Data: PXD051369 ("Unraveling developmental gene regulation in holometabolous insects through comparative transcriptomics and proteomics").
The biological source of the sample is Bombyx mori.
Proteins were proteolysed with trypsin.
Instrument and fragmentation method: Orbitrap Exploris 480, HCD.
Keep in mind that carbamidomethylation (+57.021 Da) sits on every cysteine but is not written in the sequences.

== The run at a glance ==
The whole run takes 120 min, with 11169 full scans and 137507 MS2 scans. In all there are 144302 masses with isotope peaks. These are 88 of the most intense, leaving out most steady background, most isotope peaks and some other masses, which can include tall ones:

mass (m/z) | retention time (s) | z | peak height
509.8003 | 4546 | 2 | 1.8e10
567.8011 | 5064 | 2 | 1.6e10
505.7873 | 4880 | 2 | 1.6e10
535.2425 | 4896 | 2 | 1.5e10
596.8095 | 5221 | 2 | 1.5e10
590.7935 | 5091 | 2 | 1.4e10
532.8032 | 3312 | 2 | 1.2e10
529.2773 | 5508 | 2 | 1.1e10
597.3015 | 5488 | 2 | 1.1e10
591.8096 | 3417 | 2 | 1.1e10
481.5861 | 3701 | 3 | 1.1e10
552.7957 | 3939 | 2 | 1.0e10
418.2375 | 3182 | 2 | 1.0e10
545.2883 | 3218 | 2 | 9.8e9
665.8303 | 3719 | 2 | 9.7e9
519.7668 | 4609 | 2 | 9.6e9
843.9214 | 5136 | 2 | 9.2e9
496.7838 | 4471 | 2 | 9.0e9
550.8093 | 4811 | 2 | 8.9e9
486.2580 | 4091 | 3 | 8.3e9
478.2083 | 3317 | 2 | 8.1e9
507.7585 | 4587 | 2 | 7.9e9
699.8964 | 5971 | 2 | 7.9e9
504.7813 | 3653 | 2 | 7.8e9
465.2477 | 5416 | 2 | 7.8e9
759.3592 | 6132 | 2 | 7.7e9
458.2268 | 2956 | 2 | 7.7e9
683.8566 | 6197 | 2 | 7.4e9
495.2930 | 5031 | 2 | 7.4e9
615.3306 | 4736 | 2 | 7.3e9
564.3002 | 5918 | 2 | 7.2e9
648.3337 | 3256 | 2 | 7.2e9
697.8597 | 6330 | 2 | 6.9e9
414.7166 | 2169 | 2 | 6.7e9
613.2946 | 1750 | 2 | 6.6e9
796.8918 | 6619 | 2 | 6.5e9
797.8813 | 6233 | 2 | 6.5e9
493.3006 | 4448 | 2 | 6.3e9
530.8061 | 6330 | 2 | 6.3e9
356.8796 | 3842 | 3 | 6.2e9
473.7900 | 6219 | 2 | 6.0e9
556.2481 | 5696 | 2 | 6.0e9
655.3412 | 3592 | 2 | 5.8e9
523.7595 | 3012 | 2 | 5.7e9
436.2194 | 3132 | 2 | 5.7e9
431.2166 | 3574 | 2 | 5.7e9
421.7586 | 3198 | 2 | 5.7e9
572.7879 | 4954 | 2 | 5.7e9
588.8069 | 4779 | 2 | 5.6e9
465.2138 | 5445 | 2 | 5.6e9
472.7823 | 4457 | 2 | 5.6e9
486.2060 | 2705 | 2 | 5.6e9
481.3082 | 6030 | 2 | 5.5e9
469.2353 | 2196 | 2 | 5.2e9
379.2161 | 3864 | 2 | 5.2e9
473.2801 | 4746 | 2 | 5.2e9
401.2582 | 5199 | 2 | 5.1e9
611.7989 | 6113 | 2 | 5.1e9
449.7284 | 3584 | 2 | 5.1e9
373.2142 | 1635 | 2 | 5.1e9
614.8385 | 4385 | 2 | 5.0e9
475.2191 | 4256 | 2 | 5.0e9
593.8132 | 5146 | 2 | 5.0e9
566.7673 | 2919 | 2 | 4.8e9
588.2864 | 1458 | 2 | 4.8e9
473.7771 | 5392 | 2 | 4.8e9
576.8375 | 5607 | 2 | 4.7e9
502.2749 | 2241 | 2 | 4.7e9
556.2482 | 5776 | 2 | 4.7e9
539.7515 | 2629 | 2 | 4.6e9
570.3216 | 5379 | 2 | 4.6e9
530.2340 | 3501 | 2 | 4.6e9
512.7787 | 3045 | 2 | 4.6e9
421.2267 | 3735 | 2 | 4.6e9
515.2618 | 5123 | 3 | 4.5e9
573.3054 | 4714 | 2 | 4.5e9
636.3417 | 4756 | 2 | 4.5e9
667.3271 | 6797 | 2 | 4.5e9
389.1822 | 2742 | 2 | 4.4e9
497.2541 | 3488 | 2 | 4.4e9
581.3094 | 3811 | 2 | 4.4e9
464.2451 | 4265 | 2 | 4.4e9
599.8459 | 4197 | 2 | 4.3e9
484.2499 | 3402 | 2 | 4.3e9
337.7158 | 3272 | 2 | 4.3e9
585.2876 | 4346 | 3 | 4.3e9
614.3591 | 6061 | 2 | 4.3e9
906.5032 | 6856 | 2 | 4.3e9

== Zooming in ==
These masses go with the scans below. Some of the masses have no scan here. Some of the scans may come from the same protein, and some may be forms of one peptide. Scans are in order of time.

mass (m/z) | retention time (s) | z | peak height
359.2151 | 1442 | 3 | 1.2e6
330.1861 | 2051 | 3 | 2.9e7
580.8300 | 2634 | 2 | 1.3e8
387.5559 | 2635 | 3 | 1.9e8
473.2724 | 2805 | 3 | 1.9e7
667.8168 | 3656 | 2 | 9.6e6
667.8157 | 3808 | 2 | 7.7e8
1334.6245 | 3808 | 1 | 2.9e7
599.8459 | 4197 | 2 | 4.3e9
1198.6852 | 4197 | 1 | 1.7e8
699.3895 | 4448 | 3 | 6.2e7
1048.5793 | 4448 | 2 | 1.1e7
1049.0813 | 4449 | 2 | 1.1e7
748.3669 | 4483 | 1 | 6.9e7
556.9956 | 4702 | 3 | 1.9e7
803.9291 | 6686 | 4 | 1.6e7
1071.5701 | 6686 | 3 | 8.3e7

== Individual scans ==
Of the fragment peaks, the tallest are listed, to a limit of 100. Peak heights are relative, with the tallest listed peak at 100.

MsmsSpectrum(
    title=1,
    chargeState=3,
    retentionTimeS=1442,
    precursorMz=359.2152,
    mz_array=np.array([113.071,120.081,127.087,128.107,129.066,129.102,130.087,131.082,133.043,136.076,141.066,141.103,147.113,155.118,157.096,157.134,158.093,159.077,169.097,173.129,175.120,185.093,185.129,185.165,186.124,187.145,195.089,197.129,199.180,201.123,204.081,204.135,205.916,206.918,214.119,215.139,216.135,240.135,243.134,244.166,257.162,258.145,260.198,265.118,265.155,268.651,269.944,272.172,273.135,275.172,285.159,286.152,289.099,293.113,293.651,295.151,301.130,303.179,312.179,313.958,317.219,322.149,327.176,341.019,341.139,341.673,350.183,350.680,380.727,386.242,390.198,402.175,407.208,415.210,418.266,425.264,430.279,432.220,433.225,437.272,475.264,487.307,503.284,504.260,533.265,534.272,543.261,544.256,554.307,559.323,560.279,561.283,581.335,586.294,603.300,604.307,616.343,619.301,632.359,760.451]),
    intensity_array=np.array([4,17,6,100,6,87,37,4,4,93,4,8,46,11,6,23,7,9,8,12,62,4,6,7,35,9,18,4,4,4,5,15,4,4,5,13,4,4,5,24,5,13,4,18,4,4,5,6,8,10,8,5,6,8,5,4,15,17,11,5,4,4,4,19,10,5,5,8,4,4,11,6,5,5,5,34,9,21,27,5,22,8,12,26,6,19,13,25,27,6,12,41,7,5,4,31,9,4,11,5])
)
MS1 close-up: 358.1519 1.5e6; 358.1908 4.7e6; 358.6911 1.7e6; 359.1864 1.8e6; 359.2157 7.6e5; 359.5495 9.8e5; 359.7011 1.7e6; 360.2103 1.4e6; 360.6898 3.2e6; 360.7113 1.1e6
What each peak is: y1 at 175.120; y3 at 407.208; y4 at 504.260; y5 at 632.359; y6 at 760.451; y6 2+ at 380.727; y7 2+ at 437.272; y1-NH3 at 158.093; b2-H2O at 185.093
Proposed sequence: TTIKKPTMR - very likely, 90%
From: a variant or close relative of Antichymotrypsin-1 (Q03383)

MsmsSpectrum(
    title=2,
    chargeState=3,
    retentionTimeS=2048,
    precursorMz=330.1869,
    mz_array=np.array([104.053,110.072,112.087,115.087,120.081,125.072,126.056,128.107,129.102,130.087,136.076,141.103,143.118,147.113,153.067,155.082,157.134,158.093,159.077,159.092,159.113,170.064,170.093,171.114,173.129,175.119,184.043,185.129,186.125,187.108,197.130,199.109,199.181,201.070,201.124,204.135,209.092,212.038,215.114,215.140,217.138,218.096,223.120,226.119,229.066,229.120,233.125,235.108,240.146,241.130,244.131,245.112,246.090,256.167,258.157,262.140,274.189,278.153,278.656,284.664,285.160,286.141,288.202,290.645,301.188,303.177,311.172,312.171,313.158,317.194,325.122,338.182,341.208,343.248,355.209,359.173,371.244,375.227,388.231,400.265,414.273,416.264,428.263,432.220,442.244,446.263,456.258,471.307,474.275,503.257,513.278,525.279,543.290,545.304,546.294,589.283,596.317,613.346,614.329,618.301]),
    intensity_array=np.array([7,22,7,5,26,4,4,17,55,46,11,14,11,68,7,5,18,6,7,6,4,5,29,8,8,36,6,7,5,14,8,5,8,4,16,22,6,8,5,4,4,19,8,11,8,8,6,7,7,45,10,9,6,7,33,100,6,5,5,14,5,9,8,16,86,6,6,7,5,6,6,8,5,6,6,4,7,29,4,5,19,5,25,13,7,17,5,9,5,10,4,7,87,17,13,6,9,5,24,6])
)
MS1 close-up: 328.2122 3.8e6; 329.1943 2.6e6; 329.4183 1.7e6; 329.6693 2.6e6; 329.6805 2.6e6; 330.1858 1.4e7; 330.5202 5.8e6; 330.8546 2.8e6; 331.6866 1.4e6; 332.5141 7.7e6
What each peak is: y1 at 147.113; y2 at 262.140; y3 at 375.227; y4 at 446.263; b2 at 258.157; b3 at 371.244; b3 2+ at 186.125; b4 at 428.263; b5 at 543.290; b6 at 614.329; y1-H2O at 129.102; y1-NH3 at 130.087; y2-H2O at 244.131; y2-NH3 at 245.112; b2-H2O at 240.146; b2-NH3 at 241.130; b5-H2O at 525.279; b6-H2O at 596.317; a3 at 343.248; a4 at 400.265; internal LGD at 286.141; internal RLGD at 442.244; Imm-R-NH3 at 112.087
Proposed sequence: TRLGDAIDK - near certain, 99%
From: a variant or close relative of Antichymotrypsin-1 (Q03383)

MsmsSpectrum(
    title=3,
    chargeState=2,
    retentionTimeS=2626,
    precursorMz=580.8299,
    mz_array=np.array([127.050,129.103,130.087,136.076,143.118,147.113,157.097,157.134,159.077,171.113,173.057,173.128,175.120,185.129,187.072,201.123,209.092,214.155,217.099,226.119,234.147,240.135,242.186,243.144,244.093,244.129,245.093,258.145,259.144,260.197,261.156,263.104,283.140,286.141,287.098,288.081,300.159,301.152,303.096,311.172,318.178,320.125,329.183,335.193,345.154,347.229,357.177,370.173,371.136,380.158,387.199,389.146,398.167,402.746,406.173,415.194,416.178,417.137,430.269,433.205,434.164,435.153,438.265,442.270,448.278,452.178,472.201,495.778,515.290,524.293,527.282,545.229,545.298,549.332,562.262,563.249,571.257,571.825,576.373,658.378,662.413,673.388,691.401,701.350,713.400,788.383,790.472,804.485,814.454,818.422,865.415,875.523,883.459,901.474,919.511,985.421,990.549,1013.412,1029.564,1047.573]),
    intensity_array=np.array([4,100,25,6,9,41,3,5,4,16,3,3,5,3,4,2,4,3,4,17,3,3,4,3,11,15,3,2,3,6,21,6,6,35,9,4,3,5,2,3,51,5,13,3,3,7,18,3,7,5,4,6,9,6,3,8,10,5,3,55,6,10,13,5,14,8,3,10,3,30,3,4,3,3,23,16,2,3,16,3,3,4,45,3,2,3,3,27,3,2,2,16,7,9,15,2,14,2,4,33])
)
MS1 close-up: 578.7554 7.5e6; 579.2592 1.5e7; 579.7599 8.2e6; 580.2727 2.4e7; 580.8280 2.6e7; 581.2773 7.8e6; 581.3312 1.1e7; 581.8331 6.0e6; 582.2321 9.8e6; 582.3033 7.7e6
What each peak is: y1 at 147.113; y2 at 260.197; y3 at 347.229; y4 at 448.278; y5 at 576.373; y6 at 691.401; y7 at 804.485; y7 2+ at 402.746; y8 at 875.523; y8 2+ at 438.265; y9 at 990.549; y9 2+ at 495.778; y10 at 1047.573; y10 2+ at 524.293; b2 at 171.113; b3 at 286.141; b4 at 357.177; y1-H2O at 129.103; y1-NH3 at 130.087; y2-H2O at 242.186; y4-H2O at 430.269; y6-H2O at 673.388; y10-H2O at 1029.564; b9-H2O at 883.459; a2 at 143.118; a3 at 258.145; a4 at 329.183; parent-H2O 2+ at 571.825; internal AI-CO at 157.134; internal DA-CO at 159.077; internal GD at 173.057; internal SL-CO at 173.128; internal AI at 185.129; internal DA at 187.072; internal SL at 201.123; internal GDA at 244.093; internal DK at 244.129
Proposed sequence: LGDAIDKTSLK - near certain, 99%
From: a variant or close relative of Antichymotrypsin-1 (Q03383)

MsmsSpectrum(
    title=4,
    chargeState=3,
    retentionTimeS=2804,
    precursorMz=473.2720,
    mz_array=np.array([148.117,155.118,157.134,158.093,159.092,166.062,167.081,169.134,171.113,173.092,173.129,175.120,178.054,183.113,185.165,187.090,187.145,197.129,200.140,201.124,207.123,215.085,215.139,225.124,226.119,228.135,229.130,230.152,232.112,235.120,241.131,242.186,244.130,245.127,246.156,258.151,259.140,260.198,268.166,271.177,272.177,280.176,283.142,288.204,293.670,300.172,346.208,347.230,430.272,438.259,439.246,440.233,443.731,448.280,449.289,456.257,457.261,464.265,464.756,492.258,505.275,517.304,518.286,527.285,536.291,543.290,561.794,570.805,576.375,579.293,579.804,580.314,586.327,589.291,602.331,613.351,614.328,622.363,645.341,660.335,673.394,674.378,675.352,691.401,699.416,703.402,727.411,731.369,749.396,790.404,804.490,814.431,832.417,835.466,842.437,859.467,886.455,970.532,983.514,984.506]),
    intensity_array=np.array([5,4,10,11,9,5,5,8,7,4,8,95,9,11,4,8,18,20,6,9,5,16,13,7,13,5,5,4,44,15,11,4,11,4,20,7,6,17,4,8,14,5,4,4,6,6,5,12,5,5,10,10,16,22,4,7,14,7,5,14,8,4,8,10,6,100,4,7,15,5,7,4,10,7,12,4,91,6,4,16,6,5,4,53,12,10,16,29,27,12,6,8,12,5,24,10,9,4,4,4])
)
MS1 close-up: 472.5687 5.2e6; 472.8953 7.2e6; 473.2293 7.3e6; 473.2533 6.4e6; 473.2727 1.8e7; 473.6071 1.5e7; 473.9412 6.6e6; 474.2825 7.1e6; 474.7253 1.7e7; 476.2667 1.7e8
Against scan 3, the neutral mass is about 257.15 Da heavier. Shared peaks include scan 3's y2, y3, y4, y5, y6, y7 and y8 2+. Moved by the same mass: that scan's b3 to 543.290 (b5 here), b4 to 614.328 (b6 here).
What each peak is: y2 at 260.198; y3 at 347.230; y4 at 448.280; y5 at 576.375; y6 at 691.401; y6 2+ at 346.208; y7 at 804.490; y8 2+ at 438.259; b2 at 258.151; b5 at 543.290; b6 at 614.328; b7 at 727.411; b8 at 842.437; b9 at 970.532; b10 2+ at 536.291; b11 2+ at 579.804; y2-H2O at 242.186; y4-H2O at 430.272; y5-NH3 2+ at 280.176; y6-H2O at 673.394; y6-NH3 at 674.378; b2-NH3 at 241.131; b10-H2O 2+ at 527.285; b11-H2O 2+ at 570.805; a7 at 699.416
Proposed sequence: TRLGDAIDKTSLK - near certain, 99%
From: a variant or close relative of Antichymotrypsin-1 (Q03383)
Likely co-fragmented peptide: CVSSPHFQVAER [z=3] - y1 at 175.120; y5 at 602.331; y6 at 749.396; y7 at 886.455; y8 at 983.514

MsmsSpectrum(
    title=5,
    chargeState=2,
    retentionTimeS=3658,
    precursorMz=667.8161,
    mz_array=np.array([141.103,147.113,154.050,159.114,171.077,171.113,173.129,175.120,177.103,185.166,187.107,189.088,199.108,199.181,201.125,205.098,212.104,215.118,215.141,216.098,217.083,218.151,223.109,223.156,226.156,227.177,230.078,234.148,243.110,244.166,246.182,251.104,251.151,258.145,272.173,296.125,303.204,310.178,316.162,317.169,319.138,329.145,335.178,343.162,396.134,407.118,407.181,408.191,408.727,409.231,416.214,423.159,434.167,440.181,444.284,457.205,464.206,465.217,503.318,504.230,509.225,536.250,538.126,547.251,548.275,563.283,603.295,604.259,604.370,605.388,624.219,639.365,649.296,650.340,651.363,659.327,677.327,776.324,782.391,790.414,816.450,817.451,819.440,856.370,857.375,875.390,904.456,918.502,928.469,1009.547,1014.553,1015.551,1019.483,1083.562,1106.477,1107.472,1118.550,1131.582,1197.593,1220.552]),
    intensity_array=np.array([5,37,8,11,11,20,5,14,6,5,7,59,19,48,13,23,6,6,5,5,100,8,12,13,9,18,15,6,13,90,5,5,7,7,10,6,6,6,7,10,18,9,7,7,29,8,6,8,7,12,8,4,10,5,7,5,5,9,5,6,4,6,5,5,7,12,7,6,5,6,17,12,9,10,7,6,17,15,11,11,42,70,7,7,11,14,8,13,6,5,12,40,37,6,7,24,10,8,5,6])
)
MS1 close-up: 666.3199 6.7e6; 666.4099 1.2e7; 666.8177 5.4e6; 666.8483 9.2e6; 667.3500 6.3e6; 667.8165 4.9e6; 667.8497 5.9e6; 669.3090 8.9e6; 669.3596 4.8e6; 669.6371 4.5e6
What each peak is: y1 at 147.113; y2 at 244.166; y4 at 416.214; y5 at 563.283; y6 at 677.327; y7 at 790.414; y8 at 904.456; y9 at 1019.483; y10 at 1118.550; b2 at 217.083; y2-H2O at 226.156; a2 at 189.088; internal NFG at 319.138; internal VDN at 329.145; internal DNI at 343.162; internal NFGD at 434.167; internal DNIN at 457.205
Proposed sequence: SEVDNINFGDPK - near certain, 99%
From: a variant or close relative of Antichymotrypsin-1 (Q03383)

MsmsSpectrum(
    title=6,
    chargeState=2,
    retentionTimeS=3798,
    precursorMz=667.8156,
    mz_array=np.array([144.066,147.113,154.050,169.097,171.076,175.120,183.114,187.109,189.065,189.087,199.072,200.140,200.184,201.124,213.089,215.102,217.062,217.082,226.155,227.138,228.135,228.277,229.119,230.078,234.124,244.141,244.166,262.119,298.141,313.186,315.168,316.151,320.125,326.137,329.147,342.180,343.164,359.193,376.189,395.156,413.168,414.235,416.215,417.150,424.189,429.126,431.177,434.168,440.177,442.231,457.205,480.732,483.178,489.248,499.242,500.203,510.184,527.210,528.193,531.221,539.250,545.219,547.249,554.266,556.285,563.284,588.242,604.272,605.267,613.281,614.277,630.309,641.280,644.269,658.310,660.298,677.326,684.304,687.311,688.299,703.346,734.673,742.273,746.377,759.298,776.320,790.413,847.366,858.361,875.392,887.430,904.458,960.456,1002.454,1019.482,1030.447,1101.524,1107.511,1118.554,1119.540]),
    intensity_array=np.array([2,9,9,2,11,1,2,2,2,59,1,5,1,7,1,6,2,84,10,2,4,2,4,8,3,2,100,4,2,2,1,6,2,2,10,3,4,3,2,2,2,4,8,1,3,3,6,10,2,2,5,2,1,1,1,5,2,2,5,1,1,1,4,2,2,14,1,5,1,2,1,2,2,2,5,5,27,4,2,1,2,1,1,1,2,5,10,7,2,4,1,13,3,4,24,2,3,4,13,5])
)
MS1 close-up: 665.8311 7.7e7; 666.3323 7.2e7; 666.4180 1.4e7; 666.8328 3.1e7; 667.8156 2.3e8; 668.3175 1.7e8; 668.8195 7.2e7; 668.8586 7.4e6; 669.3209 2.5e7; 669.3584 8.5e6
Same precursor as scan 5, but 2 min later. The peaks in common include that scan's y2, y4, y5, y6, y7, y8, y9 and y10.
What each peak is: y1 at 147.113; y2 at 244.166; y3 at 359.193; y4 at 416.215; y5 at 563.284; y6 at 677.326; y7 at 790.413; y8 at 904.458; y9 at 1019.482; y10 at 1118.554; b2 at 217.082; b3 at 316.151; b4 at 431.177; b5 at 545.219; b6 at 658.310; y2-H2O at 226.155; y2-NH3 at 227.138; y6-NH3 at 660.298; y8-NH3 at 887.430; y9-NH3 at 1002.454; y10-NH3 at 1101.524; b2-H2O at 199.072; b3-H2O at 298.141; b4-H2O at 413.168; b5-H2O at 527.210; b5-NH3 at 528.193; b6-NH3 at 641.280; a2 at 189.087; a6 at 630.309; internal VD-CO at 187.109; internal NI-CO at 200.140; internal EV-CO at 201.124; internal DP at 213.089; internal VD at 215.102; internal NI at 228.135; internal EV at 229.119; internal DN at 230.078; internal NF-CO at 234.124; internal NF at 262.119; internal FGD at 320.125; internal VDN at 329.147; internal NIN at 342.180; internal DNI at 343.164; internal NFGD at 434.168; internal VDNI at 442.231; internal DNIN at 457.205; internal NINF at 489.248
Proposed sequence: SEVDNINFGDPK - near certain, 99%
From: a variant or close relative of Antichymotrypsin-1 (Q03383)

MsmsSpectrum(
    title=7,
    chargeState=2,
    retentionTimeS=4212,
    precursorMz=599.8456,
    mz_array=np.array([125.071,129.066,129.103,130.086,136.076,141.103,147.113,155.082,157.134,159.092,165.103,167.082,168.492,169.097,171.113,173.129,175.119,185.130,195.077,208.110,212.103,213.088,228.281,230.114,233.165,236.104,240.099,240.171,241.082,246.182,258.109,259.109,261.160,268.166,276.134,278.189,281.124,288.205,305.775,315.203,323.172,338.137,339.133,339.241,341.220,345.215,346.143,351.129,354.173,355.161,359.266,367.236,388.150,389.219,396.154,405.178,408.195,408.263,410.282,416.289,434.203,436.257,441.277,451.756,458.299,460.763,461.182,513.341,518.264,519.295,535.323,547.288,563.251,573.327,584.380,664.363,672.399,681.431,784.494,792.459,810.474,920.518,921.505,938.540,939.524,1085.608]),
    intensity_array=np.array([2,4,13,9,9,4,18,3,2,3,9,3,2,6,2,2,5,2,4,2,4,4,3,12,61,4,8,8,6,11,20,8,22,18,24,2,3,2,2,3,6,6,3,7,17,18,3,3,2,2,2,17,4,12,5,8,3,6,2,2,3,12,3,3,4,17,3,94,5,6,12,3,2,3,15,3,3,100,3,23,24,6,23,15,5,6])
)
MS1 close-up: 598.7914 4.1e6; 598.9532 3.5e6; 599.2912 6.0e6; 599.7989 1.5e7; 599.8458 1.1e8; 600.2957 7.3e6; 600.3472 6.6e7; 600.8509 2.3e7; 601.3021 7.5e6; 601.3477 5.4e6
What each peak is: y1 at 147.113; y2 at 246.182; y3 at 359.266; y4 at 416.289; y5 at 513.341; y6 at 584.380; y7 at 681.431; y7 2+ at 341.220; y8 at 810.474; y9 at 938.540; y10 at 1085.608; b2 at 261.160; b3 at 389.219; b4 at 518.264; y1-H2O at 129.103; y1-NH3 at 130.086; y8-H2O at 792.459; y9-H2O at 920.518; y9-NH3 at 921.505; y9-H2O 2+ at 460.763; a2 at 233.165; internal PA-CO at 141.103; internal PG at 155.082; internal PA at 169.097; internal GI at 171.113; internal QE-CO at 230.114; internal QE-H2O at 240.099; internal QE at 258.109; internal PGI at 268.166; internal FQ at 276.134; internal PAPG at 323.172; internal QEP at 355.161; internal PGIV at 367.236; internal FQE at 405.178; internal PAPGI at 436.257; internal PAPGIV at 535.323
Proposed sequence: IFQEPAPGIVK - near certain, 99%
From: a variant or close relative of Antichymotrypsin-1 (Q03383)

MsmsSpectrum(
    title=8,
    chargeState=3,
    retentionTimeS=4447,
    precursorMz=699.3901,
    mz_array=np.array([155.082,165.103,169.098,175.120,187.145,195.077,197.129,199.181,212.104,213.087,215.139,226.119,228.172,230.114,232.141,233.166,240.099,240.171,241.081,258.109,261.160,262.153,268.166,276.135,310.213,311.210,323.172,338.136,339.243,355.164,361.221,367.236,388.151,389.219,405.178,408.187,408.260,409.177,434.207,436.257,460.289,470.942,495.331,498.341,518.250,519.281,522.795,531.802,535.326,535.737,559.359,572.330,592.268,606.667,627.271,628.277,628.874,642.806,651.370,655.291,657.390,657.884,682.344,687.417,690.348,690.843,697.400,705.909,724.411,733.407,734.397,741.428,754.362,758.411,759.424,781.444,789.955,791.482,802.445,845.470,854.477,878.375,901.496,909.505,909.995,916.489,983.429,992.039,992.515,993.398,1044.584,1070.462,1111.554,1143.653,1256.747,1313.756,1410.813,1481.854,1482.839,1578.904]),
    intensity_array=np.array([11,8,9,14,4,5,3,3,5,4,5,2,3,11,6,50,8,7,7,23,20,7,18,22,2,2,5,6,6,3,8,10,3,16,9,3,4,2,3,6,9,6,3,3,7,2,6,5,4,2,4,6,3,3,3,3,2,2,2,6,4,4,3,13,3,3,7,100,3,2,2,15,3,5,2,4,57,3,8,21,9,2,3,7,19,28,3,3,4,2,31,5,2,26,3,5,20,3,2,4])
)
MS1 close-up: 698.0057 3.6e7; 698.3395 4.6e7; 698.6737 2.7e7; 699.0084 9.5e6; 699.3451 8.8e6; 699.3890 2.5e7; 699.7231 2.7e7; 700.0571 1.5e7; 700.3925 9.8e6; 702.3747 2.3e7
Against scan 7, this peptide measures about 897.47 Da heavier. The peaks in common include that scan's b2 and b3. Moved by the same mass: that scan's y1 to 1044.584 (y9 here), y2 to 1143.653 (y10 here), y3 to 1256.747 (y11 here), y4 to 1313.756 (y12 here), y5 to 1410.813 (y13 here).
What each peak is: y1 at 175.120; y2 at 262.153; y3 at 361.221; y4 at 460.289; y5 at 559.359; y6 at 687.417; y7 at 802.445; y8 at 916.489; y9 at 1044.584; y9 2+ at 522.795; y10 at 1143.653; y10 2+ at 572.330; y11 at 1256.747; y11 2+ at 628.874; y12 at 1313.756; y13 at 1410.813; y13 2+ at 705.909; y14 at 1481.854; y14 2+ at 741.428; y15 at 1578.904; y15 2+ at 789.955; y16 2+ at 854.477; y18 2+ at 992.039; b2 at 261.160; b3 at 389.219; y13-NH3 2+ at 697.400; y15-NH3 2+ at 781.444; y16-H2O 2+ at 845.470; y17-NH3 2+ at 909.995; b17-NH3 2+ at 909.505; a2 at 233.166; internal PG at 155.082; internal PA at 169.098; internal APG at 226.119; internal VK at 228.172; internal QE-CO at 230.114; internal QE-H2O at 240.099; internal QE at 258.109; internal PGI at 268.166; internal FQ at 276.135; internal PAPG at 323.172; internal QEP at 355.164; internal PGIV at 367.236; internal FQE at 405.178; internal PAPGI at 436.257; internal PGIVK at 495.331; internal PAPGIV at 535.326
Proposed sequence: IFQEPAPGIVKNDQVVVSR - near certain, 99%
From: a variant or close relative of Antichymotrypsin-1 (Q03383)

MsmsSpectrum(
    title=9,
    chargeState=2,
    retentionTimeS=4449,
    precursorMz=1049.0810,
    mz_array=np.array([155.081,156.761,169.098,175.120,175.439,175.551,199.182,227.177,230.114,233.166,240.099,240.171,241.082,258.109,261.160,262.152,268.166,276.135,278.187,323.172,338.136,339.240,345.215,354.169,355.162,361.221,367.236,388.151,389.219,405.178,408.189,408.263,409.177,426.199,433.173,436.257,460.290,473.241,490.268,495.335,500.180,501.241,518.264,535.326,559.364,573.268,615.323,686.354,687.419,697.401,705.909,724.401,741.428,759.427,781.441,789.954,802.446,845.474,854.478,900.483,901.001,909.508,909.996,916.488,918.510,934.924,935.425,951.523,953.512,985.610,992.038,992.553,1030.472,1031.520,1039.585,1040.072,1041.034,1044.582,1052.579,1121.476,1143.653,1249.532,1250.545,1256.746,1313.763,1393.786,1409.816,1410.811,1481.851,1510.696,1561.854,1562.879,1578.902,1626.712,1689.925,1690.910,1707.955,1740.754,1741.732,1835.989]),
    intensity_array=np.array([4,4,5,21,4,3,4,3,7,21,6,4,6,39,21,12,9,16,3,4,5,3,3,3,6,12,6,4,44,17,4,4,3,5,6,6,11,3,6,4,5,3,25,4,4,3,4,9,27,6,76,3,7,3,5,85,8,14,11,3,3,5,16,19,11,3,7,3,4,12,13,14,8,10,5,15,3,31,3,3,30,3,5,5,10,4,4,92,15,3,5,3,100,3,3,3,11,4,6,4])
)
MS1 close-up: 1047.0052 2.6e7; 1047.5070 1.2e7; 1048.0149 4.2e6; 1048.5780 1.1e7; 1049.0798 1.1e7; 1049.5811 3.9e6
What each peak is: y1 at 175.120; y2 at 262.152; y3 at 361.221; y4 at 460.290; y5 at 559.364; y6 at 687.419; y7 at 802.446; y8 at 916.488; y9 at 1044.582; y10 at 1143.653; y11 at 1256.746; y12 at 1313.763; y13 at 1410.811; y13 2+ at 705.909; y14 at 1481.851; y14 2+ at 741.428; y15 at 1578.902; y15 2+ at 789.954; y16 at 1707.955; y16 2+ at 854.478; y17 at 1835.989; y17 2+ at 918.510; y18 2+ at 992.038; b2 at 261.160; b3 at 389.219; b4 at 518.264; b5 at 615.323; b6 at 686.354; b9 at 953.512; b10 at 1052.579; y13-NH3 at 1393.786; y13-NH3 2+ at 697.401; y15-NH3 2+ at 781.441; y16-H2O at 1689.925; y16-NH3 at 1690.910; y16-H2O 2+ at 845.474; y17-NH3 2+ at 909.996; b4-NH3 at 501.241; a2 at 233.166; a4 at 490.268; parent-H2O 2+ at 1039.585; parent-NH3 2+ at 1040.072; internal PG at 155.081; internal PA at 169.098; internal QE-CO at 230.114; internal QE-H2O at 240.099; internal QE at 258.109; internal PGI at 268.166; internal FQ at 276.135; internal PAPG at 323.172; internal QEP at 355.162; internal PGIV at 367.236; internal FQE at 405.178; internal QEPA at 426.199; internal PAPGI at 436.257; internal PAPGIV at 535.326
Proposed sequence: IFQEPAPGIVKNDQVVVSR at M+1 - near certain, 99%
From: a variant or close relative of Antichymotrypsin-1 (Q03383)

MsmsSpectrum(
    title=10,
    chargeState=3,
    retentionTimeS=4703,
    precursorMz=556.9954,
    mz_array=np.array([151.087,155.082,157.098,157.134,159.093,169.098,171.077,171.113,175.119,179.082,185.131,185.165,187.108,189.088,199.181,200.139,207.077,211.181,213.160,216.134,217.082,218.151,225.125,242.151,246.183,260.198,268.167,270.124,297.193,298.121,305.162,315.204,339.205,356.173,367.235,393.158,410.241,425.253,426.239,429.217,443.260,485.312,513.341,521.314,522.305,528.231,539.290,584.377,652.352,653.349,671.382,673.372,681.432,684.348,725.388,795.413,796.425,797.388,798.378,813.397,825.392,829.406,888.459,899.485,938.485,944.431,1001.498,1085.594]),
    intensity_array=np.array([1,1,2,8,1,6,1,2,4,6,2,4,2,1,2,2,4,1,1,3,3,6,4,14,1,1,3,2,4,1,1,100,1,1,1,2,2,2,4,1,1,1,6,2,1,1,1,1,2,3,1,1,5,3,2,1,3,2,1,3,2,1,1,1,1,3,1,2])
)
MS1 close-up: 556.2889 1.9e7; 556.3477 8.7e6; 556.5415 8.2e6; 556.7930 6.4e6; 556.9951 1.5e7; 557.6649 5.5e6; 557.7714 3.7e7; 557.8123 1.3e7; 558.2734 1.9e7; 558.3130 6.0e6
Against scan 7, this peptide measures about 470.29 Da heavier. The peaks in common include that scan's y2, y5 and y7.
What each peak is: y2 at 246.183; y5 at 513.341; y7 at 681.432; b2 at 157.098; b6 at 584.377; b10 at 1085.594
Proposed sequence: VGVSKIFQEPAPGIVK - very likely, 90%
From: a variant or close relative of Antichymotrypsin-1 (Q03383)

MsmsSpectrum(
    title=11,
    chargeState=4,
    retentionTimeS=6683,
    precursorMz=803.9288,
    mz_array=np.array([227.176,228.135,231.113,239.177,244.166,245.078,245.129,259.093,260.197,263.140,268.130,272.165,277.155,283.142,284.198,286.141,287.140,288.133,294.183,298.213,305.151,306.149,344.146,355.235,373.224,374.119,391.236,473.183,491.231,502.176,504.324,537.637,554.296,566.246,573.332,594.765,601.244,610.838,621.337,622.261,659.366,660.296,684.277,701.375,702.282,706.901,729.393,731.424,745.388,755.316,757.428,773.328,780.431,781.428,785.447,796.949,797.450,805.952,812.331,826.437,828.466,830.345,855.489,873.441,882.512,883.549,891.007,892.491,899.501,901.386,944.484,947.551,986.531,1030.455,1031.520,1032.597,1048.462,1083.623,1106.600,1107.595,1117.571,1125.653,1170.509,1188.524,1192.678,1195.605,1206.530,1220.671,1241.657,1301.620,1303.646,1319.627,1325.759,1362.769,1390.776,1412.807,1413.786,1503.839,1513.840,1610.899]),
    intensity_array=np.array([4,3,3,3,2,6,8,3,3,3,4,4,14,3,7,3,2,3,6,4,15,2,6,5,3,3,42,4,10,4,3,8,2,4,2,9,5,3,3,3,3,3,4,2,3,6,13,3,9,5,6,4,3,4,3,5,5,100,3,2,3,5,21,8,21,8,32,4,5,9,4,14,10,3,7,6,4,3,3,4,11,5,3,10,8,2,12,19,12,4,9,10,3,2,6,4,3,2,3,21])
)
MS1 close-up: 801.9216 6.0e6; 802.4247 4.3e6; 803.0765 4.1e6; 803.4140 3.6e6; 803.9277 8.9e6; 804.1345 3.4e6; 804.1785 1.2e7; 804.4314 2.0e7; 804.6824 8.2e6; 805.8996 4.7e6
What each peak is: y2 at 294.183; y3 at 391.236; y4 at 504.324; y7 at 785.447; y8 at 882.512; y10 at 1125.653; y12 at 1325.759; y13 at 1412.807; y13 2+ at 706.901; y14 at 1513.840; y14 2+ at 757.428; y15 at 1610.899; y15 2+ at 805.952; y15 3+ at 537.637; y16 2+ at 855.489; y17 2+ at 891.007; y18 2+ at 947.551; y20 2+ at 1032.597; y24 2+ at 1220.671; b3 at 344.146; b4 at 473.183; b6 at 601.244; b7 at 702.282; b8 at 773.328; b9 at 830.345; b10 at 901.386; b11 at 1048.462; b13 at 1206.530; b14 at 1319.627; y2-NH3 at 277.155; y3-H2O at 373.224; y5-H2O at 573.332; y15-H2O 2+ at 796.949; y15-NH3 2+ at 797.450; b7-H2O at 684.277; b8-H2O at 755.316; b9-H2O at 812.331; b11-H2O at 1030.455; b13-H2O at 1188.524; b14-H2O at 1301.620; internal LI at 227.176; internal DE at 245.078; internal PF at 245.129; internal EE at 259.093; internal PTS-H2O at 268.130; internal GLI at 284.198; internal PTS at 286.141; internal FTG-H2O at 288.133; internal LIA at 298.213; internal FTG at 306.149; internal GLIA at 355.235; internal DEE at 374.119
Proposed sequence: VDEEGATAGAFTGLIAVPTSSLSRPPPSLPFK - near certain, 99%
From: a variant or close relative of Antichymotrypsin-1 (Q03383)

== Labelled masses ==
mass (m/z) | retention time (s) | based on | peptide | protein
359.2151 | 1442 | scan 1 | TTIKKPTMR | a variant or close relative of Antichymotrypsin-1 (Q03383)
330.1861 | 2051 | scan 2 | TRLGDAIDK | a variant or close relative of Antichymotrypsin-1 (Q03383)
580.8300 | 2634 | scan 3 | LGDAIDKTSLK | a variant or close relative of Antichymotrypsin-1 (Q03383)
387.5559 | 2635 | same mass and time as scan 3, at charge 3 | LGDAIDKTSLK | a variant or close relative of Antichymotrypsin-1 (Q03383)
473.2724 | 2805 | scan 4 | TRLGDAIDKTSLK | a variant or close relative of Antichymotrypsin-1 (Q03383)
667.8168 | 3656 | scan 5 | SEVDNINFGDPK | a variant or close relative of Antichymotrypsin-1 (Q03383)
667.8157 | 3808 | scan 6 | SEVDNINFGDPK | a variant or close relative of Antichymotrypsin-1 (Q03383)
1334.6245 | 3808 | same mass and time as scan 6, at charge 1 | SEVDNINFGDPK | a variant or close relative of Antichymotrypsin-1 (Q03383)
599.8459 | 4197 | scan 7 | IFQEPAPGIVK | a variant or close relative of Antichymotrypsin-1 (Q03383)
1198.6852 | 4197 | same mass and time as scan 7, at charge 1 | IFQEPAPGIVK | a variant or close relative of Antichymotrypsin-1 (Q03383)
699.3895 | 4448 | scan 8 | IFQEPAPGIVKNDQVVVSR | a variant or close relative of Antichymotrypsin-1 (Q03383)
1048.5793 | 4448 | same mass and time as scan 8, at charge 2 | IFQEPAPGIVKNDQVVVSR | a variant or close relative of Antichymotrypsin-1 (Q03383)
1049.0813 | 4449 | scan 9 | IFQEPAPGIVKNDQVVVSR at M+1 | a variant or close relative of Antichymotrypsin-1 (Q03383)
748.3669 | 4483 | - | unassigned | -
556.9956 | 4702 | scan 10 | VGVSKIFQEPAPGIVK | a variant or close relative of Antichymotrypsin-1 (Q03383)
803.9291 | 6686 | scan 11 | VDEEGATAGAFTGLIAVPTSSLSRPPPSLPFK | a variant or close relative of Antichymotrypsin-1 (Q03383)
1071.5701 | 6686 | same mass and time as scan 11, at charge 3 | VDEEGATAGAFTGLIAVPTSSLSRPPPSLPFK | a variant or close relative of Antichymotrypsin-1 (Q03383)

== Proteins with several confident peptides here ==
- Scans 1, 2, 3, 4, 5, 6, 7, 8, 9, 10 and 11: 9 peptides of Antichymotrypsin-1 (Q03383) or of its close relatives.